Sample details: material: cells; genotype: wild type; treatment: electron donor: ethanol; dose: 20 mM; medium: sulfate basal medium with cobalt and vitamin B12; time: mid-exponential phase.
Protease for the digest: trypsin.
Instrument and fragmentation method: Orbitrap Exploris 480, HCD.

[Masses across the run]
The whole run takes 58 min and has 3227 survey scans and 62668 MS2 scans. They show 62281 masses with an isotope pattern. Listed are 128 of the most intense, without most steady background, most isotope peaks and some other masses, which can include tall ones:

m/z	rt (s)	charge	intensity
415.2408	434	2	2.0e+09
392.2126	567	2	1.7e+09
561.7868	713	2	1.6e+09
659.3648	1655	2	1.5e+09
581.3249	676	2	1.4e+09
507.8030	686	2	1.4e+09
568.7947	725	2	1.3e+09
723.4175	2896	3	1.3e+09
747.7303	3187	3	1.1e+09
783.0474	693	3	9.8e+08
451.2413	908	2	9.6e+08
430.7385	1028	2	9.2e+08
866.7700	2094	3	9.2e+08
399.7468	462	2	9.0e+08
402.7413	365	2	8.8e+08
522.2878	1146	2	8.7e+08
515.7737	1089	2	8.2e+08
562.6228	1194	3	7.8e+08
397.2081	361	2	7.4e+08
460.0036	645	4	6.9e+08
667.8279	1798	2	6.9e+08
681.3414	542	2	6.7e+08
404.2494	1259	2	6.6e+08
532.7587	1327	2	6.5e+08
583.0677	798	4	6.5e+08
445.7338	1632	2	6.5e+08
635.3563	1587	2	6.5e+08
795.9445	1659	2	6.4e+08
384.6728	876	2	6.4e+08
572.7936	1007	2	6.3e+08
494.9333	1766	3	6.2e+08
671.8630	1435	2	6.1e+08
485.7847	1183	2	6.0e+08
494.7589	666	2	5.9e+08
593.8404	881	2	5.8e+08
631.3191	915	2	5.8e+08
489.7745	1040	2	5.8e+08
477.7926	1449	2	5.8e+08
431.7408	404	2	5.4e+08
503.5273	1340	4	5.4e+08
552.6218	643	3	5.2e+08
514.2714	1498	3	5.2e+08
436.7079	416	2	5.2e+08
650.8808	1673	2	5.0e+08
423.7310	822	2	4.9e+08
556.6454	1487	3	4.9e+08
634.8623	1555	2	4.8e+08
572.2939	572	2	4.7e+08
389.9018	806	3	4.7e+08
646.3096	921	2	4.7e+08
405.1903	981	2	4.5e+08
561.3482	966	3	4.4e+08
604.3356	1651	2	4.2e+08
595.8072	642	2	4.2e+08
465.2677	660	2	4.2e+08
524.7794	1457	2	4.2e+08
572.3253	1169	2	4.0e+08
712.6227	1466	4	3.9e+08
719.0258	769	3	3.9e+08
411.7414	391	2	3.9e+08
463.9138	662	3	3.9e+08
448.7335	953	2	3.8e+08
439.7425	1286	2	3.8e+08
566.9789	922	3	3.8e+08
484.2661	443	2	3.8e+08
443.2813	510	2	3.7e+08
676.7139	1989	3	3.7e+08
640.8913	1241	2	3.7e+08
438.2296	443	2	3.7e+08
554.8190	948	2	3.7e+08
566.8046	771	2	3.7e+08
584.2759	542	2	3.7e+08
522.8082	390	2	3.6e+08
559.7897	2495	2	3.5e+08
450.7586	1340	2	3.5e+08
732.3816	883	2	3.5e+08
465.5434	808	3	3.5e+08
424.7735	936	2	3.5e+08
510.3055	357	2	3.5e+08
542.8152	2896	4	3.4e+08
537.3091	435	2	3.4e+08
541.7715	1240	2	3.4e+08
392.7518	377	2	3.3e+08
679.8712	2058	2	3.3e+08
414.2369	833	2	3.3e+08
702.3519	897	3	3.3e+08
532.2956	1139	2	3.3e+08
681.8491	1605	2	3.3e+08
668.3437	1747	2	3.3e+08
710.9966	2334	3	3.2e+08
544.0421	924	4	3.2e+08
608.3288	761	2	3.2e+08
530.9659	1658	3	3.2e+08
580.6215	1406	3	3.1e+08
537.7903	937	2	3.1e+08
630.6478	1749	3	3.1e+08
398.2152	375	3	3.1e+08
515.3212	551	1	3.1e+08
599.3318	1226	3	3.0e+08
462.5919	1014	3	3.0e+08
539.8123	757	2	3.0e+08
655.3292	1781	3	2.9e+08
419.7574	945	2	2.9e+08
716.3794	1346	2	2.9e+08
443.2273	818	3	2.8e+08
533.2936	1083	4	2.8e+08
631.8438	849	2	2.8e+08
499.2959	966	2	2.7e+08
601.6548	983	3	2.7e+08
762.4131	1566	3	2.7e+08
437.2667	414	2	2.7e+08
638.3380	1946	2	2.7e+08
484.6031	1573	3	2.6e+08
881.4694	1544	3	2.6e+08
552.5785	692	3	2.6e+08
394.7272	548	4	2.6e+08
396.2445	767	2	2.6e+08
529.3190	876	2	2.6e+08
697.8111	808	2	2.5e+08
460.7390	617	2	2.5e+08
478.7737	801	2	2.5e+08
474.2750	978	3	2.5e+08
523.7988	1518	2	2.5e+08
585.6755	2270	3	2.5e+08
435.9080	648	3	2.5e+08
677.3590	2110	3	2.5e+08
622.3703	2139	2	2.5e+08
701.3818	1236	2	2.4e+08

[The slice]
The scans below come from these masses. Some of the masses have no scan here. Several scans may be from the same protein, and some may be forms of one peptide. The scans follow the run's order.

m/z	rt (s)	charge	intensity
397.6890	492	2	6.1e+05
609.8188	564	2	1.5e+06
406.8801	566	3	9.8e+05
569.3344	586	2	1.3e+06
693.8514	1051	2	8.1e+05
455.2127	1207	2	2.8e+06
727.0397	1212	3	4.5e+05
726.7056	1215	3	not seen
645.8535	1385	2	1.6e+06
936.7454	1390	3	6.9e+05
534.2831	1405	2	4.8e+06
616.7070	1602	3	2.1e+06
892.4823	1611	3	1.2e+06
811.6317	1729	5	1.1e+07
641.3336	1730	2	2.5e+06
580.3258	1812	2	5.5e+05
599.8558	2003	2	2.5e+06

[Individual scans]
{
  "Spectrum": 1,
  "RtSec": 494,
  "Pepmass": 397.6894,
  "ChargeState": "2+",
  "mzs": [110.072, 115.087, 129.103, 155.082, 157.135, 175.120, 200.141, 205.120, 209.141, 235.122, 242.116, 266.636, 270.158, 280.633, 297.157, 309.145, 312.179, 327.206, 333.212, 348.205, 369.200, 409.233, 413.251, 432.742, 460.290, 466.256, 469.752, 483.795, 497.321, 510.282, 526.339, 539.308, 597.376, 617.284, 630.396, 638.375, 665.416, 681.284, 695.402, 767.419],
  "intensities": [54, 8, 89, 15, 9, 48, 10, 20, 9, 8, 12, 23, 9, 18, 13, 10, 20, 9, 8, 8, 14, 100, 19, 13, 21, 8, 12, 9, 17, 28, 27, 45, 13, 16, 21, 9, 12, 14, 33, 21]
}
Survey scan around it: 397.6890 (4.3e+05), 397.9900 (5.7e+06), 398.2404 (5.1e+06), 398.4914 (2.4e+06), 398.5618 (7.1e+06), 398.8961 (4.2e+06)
Fragment matches:
175.120 → y1 +R
681.284 → y7
617.284 → y7-CH4SO
200.141 → a3
Peptide candidates: {"LGGM[Oxidation]GMGR": 0.50, "LGGMGM[Oxidation]GR": 0.40}
Too few site-determining ions to place the modification firmly.
Protein: YggT family protein (C3Y92_10450, A0A4P6HK83, Solidesulfovibrio carbinolicus)

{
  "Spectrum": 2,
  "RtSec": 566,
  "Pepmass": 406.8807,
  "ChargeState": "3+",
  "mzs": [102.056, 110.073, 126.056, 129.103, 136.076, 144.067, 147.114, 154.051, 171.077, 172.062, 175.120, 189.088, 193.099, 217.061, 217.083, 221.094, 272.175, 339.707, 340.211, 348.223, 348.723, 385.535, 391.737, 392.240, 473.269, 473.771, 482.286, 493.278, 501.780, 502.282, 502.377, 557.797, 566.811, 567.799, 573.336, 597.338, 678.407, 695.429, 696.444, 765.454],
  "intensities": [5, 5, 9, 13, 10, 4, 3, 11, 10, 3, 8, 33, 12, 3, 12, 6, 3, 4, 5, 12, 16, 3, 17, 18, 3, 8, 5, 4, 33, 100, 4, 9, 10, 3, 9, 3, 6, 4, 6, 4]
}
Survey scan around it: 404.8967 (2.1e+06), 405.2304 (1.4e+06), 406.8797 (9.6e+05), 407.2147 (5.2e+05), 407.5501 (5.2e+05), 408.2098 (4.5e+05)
Fragment matches:
175.120 → y1 +R
272.175 → y2 +P
695.429 → y6
348.223 → y6(2+)
391.737 → y7(2+) +S
473.269 → y8(2+) +Y
501.780 → y9(2+) +G
217.083 → b2 +SE
482.286 → y4-NH3
678.407 → y6-NH3
339.707 → y6-NH3(2+)
557.797 → y10-NH3(2+)
189.088 → a2
102.056 → Imm-E
136.076 → Imm-Y
Peptide candidates: {"SEGYSPVARPR": 0.99}
Protein: Type II and III secretion system protein (C3Y92_17055, A0A4P6HNM2, Solidesulfovibrio carbinolicus)

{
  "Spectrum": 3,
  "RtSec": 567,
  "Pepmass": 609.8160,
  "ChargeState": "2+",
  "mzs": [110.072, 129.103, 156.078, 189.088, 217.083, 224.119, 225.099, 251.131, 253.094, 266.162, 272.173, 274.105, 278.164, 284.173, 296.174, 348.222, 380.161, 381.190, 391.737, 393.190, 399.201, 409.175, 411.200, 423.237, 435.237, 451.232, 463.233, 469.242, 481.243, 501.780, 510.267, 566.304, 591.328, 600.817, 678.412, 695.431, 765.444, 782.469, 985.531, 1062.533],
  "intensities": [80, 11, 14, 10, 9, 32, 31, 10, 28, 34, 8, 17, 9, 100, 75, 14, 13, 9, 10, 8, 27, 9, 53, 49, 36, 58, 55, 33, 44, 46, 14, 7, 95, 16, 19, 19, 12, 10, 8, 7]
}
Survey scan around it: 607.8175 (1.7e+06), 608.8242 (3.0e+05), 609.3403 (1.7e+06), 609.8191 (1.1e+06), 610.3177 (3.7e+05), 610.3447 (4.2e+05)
The same neutral mass as scan 2, in a different charge state and at about the same time. Recurring here: that scan's b2, y2, y6, y6(2+), y7(2+) and y9(2+).
Fragment matches:
272.173 → y2 +PR
695.431 → y6
348.222 → y6(2+)
782.469 → y7 +S
391.737 → y7(2+)
501.780 → y9(2+) +GY
566.304 → y10(2+) +E
217.083 → b2 +SE
274.105 → b3 +G
678.412 → y6-NH3
765.444 → y7-NH3
985.531 → y9-NH3
189.088 → a2
600.817 → prec-H2O(2+)
Peptide candidates: {"SEGYSPVARPR": 0.99}
Protein: Type II and III secretion system protein (C3Y92_17055, A0A4P6HNM2, Solidesulfovibrio carbinolicus)

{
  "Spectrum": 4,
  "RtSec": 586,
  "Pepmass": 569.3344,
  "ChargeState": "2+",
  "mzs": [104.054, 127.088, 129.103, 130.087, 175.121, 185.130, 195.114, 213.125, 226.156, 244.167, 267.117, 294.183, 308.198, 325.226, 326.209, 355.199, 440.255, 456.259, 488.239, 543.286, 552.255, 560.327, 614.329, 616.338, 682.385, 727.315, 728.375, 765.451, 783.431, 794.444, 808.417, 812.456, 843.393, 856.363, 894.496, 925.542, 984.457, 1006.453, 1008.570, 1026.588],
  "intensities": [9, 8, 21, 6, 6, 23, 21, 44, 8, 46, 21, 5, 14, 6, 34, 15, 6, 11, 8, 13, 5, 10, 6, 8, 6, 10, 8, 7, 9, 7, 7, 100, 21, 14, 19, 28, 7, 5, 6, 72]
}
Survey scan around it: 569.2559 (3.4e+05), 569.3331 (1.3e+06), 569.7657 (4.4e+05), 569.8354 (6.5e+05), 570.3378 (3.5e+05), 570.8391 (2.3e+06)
Fragment matches: nothing assigned
Peptide candidates: not identified

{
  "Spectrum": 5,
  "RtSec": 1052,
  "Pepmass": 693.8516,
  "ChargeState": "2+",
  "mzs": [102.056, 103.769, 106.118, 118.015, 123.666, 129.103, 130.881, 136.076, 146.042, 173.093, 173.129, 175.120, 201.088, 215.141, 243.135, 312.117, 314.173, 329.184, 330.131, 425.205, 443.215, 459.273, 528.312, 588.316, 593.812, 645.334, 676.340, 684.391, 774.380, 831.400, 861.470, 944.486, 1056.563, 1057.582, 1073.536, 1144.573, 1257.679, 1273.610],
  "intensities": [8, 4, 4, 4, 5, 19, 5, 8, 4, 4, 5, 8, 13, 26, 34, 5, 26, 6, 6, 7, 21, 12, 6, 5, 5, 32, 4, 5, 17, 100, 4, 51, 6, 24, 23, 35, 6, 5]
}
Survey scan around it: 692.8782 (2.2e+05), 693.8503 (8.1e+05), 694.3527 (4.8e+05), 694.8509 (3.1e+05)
Fragment matches:
175.120 → y1 +R
459.273 → y4 +GQV
588.316 → y5 +E
645.334 → y6 +G
774.380 → y7 +E
831.400 → y8 +G
944.486 → y9 +L
1073.536 → y10 +E
1144.573 → y11 +A
1273.610 → y12 +E
243.135 → b2 +LE
314.173 → b3 +A
443.215 → b4 +E
425.205 → b4-H2O
215.141 → a2
173.093 → int(EA-CO)
201.088 → int(EA)
330.131 → int(EAE)
102.056 → Imm-E
Peptide candidates: {"LEAELGEGEGQVR": 0.99}
Protein: Anti-sigma factor antagonist (C3Y92_14220, A0A4P6HMN8, Solidesulfovibrio carbinolicus)

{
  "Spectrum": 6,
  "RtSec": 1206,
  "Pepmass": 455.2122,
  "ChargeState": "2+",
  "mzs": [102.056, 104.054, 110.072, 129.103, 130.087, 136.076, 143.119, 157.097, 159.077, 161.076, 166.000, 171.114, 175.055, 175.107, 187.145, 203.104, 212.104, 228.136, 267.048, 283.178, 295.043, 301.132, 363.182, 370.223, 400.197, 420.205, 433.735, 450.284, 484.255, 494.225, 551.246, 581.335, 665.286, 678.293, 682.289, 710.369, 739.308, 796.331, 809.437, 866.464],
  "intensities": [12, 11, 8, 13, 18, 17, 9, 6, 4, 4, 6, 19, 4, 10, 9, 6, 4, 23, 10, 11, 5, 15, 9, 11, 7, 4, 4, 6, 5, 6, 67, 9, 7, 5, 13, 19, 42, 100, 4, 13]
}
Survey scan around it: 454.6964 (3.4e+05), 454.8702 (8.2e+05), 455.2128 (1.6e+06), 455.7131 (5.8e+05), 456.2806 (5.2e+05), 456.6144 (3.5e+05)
Fragment matches:
363.182 → y3 +GRM
494.225 → y4 +M
551.246 → y5 +G
682.289 → y6 +M
739.308 → y7 +G
796.331 → y8 +G
171.114 → b2 +LG
228.136 → b3 +G
143.119 → a2
104.054 → Imm-M
Peptide candidates: {"LGGMGMGRM": 0.99}
Protein: YggT family protein (C3Y92_10450, A0A4P6HK83, Solidesulfovibrio carbinolicus)

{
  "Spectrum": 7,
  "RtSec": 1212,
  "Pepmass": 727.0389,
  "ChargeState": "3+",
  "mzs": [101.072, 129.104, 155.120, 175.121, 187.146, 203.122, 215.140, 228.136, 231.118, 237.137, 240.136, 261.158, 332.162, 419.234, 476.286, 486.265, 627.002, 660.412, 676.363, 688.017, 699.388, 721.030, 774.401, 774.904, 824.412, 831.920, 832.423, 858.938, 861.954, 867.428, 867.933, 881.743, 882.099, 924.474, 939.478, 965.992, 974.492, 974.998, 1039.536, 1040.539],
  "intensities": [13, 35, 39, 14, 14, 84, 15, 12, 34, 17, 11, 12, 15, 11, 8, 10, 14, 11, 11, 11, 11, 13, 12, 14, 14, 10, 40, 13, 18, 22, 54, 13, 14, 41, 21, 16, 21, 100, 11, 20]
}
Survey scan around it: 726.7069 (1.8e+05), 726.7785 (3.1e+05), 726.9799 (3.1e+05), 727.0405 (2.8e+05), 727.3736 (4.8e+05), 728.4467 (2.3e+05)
Fragment matches:
261.158 → y2 +NK
676.363 → y6
774.401 → y13(2+)
831.920 → y14(2+) +D
867.428 → y15(2+) +A
974.492 → y17(2+) +TL
231.118 → b2 +VM
332.162 → b3 +T
129.104 → y1-H2O
965.992 → y17-NH3(2+)
203.122 → a2
721.030 → prec-NH3(3+)
101.072 → Imm-Q
774.904 → y13(2+)+i
832.423 → y14(2+)+i
867.933 → y15(2+)+i
974.998 → y17(2+)+i
Peptide candidates: {"VMTLADMEQQNKLKEASNK via the M+1 peak": 0.85}
Protein: Type II and III secretion system protein (C3Y92_17055, A0A4P6HNM2, Solidesulfovibrio carbinolicus)

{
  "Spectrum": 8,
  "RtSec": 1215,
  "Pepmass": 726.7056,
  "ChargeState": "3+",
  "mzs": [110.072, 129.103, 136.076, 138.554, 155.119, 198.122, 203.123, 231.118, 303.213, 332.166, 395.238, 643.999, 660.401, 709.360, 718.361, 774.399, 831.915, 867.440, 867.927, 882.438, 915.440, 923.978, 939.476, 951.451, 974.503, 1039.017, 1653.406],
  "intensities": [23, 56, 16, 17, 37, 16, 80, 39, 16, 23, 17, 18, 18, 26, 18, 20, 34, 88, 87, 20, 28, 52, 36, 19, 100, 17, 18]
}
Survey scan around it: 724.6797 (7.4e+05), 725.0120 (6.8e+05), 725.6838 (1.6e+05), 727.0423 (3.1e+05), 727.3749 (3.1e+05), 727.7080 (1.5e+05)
Fragment matches:
774.399 → y13(2+)
831.915 → y14(2+) +D
867.440 → y15(2+) +A
923.978 → y16(2+) +L
974.503 → y17(2+) +T
231.118 → b2 +VM
332.166 → b3 +T
129.103 → y1-H2O
203.123 → a2
Peptide candidates: {"VMTLADMEQQNKLKEASNK": 0.90}
Protein: Type II and III secretion system protein (C3Y92_17055, A0A4P6HNM2, Solidesulfovibrio carbinolicus)

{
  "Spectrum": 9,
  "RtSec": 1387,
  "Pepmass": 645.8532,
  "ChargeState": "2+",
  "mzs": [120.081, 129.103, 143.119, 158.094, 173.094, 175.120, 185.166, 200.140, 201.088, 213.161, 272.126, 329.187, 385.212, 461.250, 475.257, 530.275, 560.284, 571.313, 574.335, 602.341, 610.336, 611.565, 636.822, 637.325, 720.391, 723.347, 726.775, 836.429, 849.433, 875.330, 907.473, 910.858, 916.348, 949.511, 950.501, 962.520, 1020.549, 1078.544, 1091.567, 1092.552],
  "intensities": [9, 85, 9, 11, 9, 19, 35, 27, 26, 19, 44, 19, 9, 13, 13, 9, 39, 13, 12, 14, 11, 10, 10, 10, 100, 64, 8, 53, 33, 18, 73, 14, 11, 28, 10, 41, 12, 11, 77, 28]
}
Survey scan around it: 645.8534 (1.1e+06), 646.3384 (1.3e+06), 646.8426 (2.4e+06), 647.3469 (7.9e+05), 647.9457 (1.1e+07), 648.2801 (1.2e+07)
Fragment matches:
175.120 → y1 +R
720.391 → y6
849.433 → y7 +E
962.520 → y8 +L
1091.567 → y9 +E
610.336 → y10(2+) +K
200.140 → b2 +AK
329.187 → b3 +E
571.313 → b5 +LE
158.094 → y1-NH3
120.081 → Imm-F
Peptide candidates: {"AKELEPFVMAR": 0.95}
Protein: Type II and III secretion system protein (C3Y92_17055, A0A4P6HNM2, Solidesulfovibrio carbinolicus)
Probable second peptide in the scan: AEALALYGEGAAR (2+, m/z 646.34): b2 201.088, b3 272.126, b4 385.212, y6 560.284, y7 723.347, y8 836.429, y9 907.473, y10 1020.549

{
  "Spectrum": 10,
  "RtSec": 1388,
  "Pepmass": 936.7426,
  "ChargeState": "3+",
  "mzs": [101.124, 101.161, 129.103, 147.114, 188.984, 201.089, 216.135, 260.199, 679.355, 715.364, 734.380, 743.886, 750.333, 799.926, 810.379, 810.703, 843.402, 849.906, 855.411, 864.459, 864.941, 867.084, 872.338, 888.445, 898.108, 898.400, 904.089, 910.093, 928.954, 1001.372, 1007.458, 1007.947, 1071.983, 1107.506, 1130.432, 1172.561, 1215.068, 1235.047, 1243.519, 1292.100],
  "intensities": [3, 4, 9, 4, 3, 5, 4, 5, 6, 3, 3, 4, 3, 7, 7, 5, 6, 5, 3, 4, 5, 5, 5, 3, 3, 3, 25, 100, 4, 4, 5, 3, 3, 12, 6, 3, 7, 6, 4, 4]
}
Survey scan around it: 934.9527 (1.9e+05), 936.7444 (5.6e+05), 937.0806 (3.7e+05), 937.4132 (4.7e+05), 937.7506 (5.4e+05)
Fragment matches: nothing assigned
Peptide candidates: none found

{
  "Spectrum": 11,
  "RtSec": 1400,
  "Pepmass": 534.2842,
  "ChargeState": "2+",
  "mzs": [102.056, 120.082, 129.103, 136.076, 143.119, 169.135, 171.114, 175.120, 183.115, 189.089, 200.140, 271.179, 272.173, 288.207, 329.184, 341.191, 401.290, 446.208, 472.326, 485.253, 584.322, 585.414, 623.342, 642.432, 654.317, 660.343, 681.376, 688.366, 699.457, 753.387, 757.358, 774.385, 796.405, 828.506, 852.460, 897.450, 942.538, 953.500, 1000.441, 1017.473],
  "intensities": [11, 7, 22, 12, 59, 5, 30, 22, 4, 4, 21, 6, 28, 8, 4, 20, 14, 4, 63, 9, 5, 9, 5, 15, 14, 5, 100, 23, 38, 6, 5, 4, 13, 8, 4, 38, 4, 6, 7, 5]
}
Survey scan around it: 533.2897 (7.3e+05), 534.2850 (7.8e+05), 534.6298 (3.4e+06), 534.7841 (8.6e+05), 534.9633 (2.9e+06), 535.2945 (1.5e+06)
Fragment matches:
175.120 → y1 +R
485.253 → y3 +FY
584.322 → y4 +V
681.376 → y5 +P
341.191 → y5(2+)
796.405 → y6 +D
897.450 → y7 +T
171.114 → b2 +AV
143.119 → a2
120.082 → Imm-F
136.076 → Imm-Y
Peptide candidates: {"AVTDPVFYR": 0.99}
Protein: YggT family protein (C3Y92_10450, A0A4P6HK83, Solidesulfovibrio carbinolicus)
Probable second peptide in the scan: AKEPYANEGGIAILR (3+, m/z 534.63): b2 200.140, y2 288.207, b3 329.184, y3 401.290, y4 472.326, y5 585.414, y6 642.432, b6 660.343, y7 699.457, b7 774.385, y9 942.538, b10 1017.473

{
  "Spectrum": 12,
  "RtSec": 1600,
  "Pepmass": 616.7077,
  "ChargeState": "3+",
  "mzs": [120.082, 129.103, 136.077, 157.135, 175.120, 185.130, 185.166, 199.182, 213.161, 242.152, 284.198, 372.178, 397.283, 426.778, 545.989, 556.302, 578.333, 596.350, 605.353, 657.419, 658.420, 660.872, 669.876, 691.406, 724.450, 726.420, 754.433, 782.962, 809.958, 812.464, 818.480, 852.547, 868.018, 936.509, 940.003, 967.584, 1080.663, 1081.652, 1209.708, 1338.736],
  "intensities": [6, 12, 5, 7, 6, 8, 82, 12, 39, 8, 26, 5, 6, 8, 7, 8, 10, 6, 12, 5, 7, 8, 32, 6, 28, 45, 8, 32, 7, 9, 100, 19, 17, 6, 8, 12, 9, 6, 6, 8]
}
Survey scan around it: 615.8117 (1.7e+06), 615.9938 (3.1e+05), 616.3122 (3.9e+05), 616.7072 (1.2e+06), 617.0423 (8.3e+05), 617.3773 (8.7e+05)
Fragment matches:
724.450 → y6
852.547 → y7 +K
426.778 → y7(2+)
967.584 → y8 +D
1080.663 → y9 +L
1209.708 → y10 +E
605.353 → y10(2+)
1338.736 → y11 +E
669.876 → y11(2+)
726.420 → y12(2+) +I
782.962 → y13(2+) +L
818.480 → y14(2+) +A
545.989 → y14(3+)
868.018 → y15(2+) +V
213.161 → b2 +LV
284.198 → b3 +A
397.283 → b4 +L
129.103 → y1-H2O
596.350 → y10-H2O(2+)
660.872 → y11-H2O(2+)
809.958 → y14-NH3(2+)
185.166 → a2
157.135 → int(AL-CO)
185.130 → int(AL)
372.178 → int(IEE)
Peptide candidates: {"LVALIEELDKPRPQVK": 0.99}
Protein: Type II and III secretion system protein (C3Y92_17055, A0A4P6HNM2, Solidesulfovibrio carbinolicus)

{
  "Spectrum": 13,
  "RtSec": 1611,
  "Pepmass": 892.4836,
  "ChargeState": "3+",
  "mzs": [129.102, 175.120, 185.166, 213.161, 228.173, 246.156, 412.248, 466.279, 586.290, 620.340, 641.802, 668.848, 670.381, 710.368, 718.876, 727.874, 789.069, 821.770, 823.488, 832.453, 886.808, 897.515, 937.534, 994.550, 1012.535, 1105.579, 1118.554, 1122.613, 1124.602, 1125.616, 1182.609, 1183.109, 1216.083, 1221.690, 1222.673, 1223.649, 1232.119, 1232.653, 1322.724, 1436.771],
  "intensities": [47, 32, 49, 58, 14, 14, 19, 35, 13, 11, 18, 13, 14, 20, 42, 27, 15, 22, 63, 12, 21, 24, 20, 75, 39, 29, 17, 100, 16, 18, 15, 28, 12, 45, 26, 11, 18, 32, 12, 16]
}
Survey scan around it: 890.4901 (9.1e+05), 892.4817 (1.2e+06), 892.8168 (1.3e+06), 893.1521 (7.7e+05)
Fragment matches:
175.120 → y1 +R
466.279 → y3 +YK
823.488 → y6 +PFI
412.248 → y6(2+)
937.534 → y7 +N
994.550 → y8 +G
1122.613 → y9 +Q
1221.690 → y10 +V
1322.724 → y11 +T
1436.771 → y12 +N
832.453 → y14(2+) +LN
1118.554 → y19(2+)
1182.609 → y20(2+) +K
213.161 → b2 +IV
670.381 → b6
897.515 → b8 +QV
1012.535 → b9 +D
1125.616 → b10 +L
620.340 → b11(2+) +N
727.874 → b13(2+) +NT
1105.579 → b20(2+)
710.368 → y12-NH3(2+)
668.848 → b12-NH3(2+)
185.166 → a2
886.808 → prec-NH3(3+)
228.173 → int(VK)
1183.109 → y20(2+)+i
Peptide candidates: {"IVVKDDQVDLNNTVQGNPFIYKR": 0.99}
Protein: Type II and III secretion system protein (C3Y92_17055, A0A4P6HNM2, Solidesulfovibrio carbinolicus)

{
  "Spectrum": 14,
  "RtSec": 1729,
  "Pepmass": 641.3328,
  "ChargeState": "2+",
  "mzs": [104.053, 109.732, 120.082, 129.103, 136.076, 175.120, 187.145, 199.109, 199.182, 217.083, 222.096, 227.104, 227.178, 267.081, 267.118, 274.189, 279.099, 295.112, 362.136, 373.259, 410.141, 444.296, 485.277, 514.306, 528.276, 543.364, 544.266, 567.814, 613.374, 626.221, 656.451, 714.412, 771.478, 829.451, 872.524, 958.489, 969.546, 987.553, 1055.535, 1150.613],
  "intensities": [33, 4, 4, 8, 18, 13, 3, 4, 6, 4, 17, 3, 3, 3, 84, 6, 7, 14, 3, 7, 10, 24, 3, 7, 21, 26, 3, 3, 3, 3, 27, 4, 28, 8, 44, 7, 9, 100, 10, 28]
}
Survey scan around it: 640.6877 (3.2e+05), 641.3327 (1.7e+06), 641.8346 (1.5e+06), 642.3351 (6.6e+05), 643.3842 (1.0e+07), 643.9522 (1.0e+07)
Fragment matches:
175.120 → y1 +R
274.189 → y2 +V
373.259 → y3 +V
444.296 → y4 +A
543.364 → y5 +V
656.451 → y6 +L
771.478 → y7 +D
872.524 → y8 +T
987.553 → y9 +D
1150.613 → y10 +Y
295.112 → b2 +MY
410.141 → b3 +D
626.221 → b5 +TD
969.546 → y9-H2O
485.277 → y9-H2O(2+)
267.118 → a2
217.083 → int(DT)
279.099 → int(YD)
104.053 → Imm-M
136.076 → Imm-Y
Peptide candidates: {"MYDTDLVAVVR": 0.99}
Protein: Type II and III secretion system protein (C3Y92_17055, A0A4P6HNM2, Solidesulfovibrio carbinolicus)

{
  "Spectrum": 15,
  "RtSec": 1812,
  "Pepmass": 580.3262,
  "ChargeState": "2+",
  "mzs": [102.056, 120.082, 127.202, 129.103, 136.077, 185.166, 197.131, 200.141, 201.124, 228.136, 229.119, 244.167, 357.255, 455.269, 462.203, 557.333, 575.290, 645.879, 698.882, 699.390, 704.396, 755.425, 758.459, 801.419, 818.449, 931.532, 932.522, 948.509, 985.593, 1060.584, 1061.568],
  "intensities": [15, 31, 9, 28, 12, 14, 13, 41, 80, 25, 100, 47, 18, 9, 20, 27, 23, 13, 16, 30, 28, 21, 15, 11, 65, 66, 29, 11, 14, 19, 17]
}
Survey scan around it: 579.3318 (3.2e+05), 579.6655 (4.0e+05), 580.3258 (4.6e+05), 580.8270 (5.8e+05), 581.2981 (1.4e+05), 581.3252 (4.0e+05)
Fragment matches:
244.167 → y2 +PK
357.255 → y3 +L
557.333 → y5 +AE
704.396 → y6 +F
818.449 → y7 +N
931.532 → y8 +I
1060.584 → y9 +E
229.119 → b2 +VE
129.103 → y1-H2O
801.419 → y7-NH3
201.124 → a2
200.141 → int(IN-CO)
228.136 → int(IN)
462.203 → int(NFAE)
102.056 → Imm-E
120.082 → Imm-F
Peptide candidates: {"VEINFAELPK": 0.99}
Protein: Type II and III secretion system protein (C3Y92_17055, A0A4P6HNM2, Solidesulfovibrio carbinolicus)

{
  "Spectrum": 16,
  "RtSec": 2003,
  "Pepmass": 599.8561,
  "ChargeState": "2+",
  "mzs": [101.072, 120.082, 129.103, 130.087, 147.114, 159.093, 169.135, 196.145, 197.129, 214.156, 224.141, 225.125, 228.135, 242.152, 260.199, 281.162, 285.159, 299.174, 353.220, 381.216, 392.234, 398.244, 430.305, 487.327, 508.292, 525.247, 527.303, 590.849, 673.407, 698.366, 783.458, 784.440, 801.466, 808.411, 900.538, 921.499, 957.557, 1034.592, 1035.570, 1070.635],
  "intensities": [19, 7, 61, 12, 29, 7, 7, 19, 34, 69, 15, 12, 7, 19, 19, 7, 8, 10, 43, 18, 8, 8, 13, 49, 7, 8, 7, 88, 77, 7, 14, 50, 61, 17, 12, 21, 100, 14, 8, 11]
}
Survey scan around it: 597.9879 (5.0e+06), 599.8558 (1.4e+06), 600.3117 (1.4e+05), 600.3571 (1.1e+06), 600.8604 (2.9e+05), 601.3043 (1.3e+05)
Fragment matches:
147.114 → y1 +K
260.199 → y2 +L
430.305 → y4 +GL
487.327 → y5 +G
673.407 → y6 +W
801.466 → y7 +Q
900.538 → y8 +V
957.557 → y9 +G
1070.635 → y10 +L
242.152 → b2 +QL
299.174 → b3 +G
398.244 → b4 +V
129.103 → y1-H2O
130.087 → y1-NH3
784.440 → y7-NH3
224.141 → b2-H2O
225.125 → b2-NH3
281.162 → b3-H2O
381.216 → b4-NH3
508.292 → b5-H2O
808.411 → b8-H2O
921.499 → b9-H2O
1034.592 → b10-H2O
1035.570 → b10-NH3
101.072 → a1
214.156 → a2
590.849 → prec-H2O(2+)
228.135 → int(VQ)
285.159 → int(GVQ)
159.093 → Imm-W
Peptide candidates: {"QLGVQWGGLLK": 0.99}
Protein: Type II and III secretion system protein (C3Y92_17055, A0A4P6HNM2, Solidesulfovibrio carbinolicus)

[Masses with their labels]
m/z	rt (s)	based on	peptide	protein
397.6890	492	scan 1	LGGM[Oxidation]GMGR (site uncertain)	YggT family protein (A0A4P6HK83)
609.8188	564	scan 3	SEGYSPVARPR	Type II and III secretion system protein (A0A4P6HNM2)
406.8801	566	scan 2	SEGYSPVARPR	Type II and III secretion system protein (A0A4P6HNM2)
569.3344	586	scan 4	unknown	-
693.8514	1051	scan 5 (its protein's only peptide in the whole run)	LEAELGEGEGQVR	Anti-sigma factor antagonist (A0A4P6HMN8) (rests on one peptide)
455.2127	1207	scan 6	LGGMGMGRM	YggT family protein (A0A4P6HK83)
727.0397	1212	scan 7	VMTLADMEQQNKLKEASNK via the M+1 peak	Type II and III secretion system protein (A0A4P6HNM2)
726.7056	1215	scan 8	VMTLADMEQQNKLKEASNK	Type II and III secretion system protein (A0A4P6HNM2)
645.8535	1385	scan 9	AKELEPFVMAR	Type II and III secretion system protein (A0A4P6HNM2)
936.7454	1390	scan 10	unknown	-
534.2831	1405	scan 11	AVTDPVFYR	YggT family protein (A0A4P6HK83)
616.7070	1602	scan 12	LVALIEELDKPRPQVK	Type II and III secretion system protein (A0A4P6HNM2)
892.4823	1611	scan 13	IVVKDDQVDLNNTVQGNPFIYKR	Type II and III secretion system protein (A0A4P6HNM2)
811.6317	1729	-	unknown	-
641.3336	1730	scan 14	MYDTDLVAVVR	Type II and III secretion system protein (A0A4P6HNM2)
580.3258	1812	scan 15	VEINFAELPK	Type II and III secretion system protein (A0A4P6HNM2)
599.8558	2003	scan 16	QLGVQWGGLLK	Type II and III secretion system protein (A0A4P6HNM2)

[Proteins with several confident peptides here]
- Scans 1, 6 and 11: 3 peptides of YggT family protein (C3Y92_10450, A0A4P6HK83, Solidesulfovibrio carbinolicus). These scans cover residues 49-57 and 95-103 of its 103 residues.
- Scans 2, 3, 7, 8, 9, 12, 13, 14, 15 and 16: 8 peptides of Type II and III secretion system protein (C3Y92_17055, A0A4P6HNM2, Solidesulfovibrio carbinolicus). These scans cover residues 59-69, 103-113, 174-192, 200-220, 305-320, 335-345 and 582-604 of its 699 residues.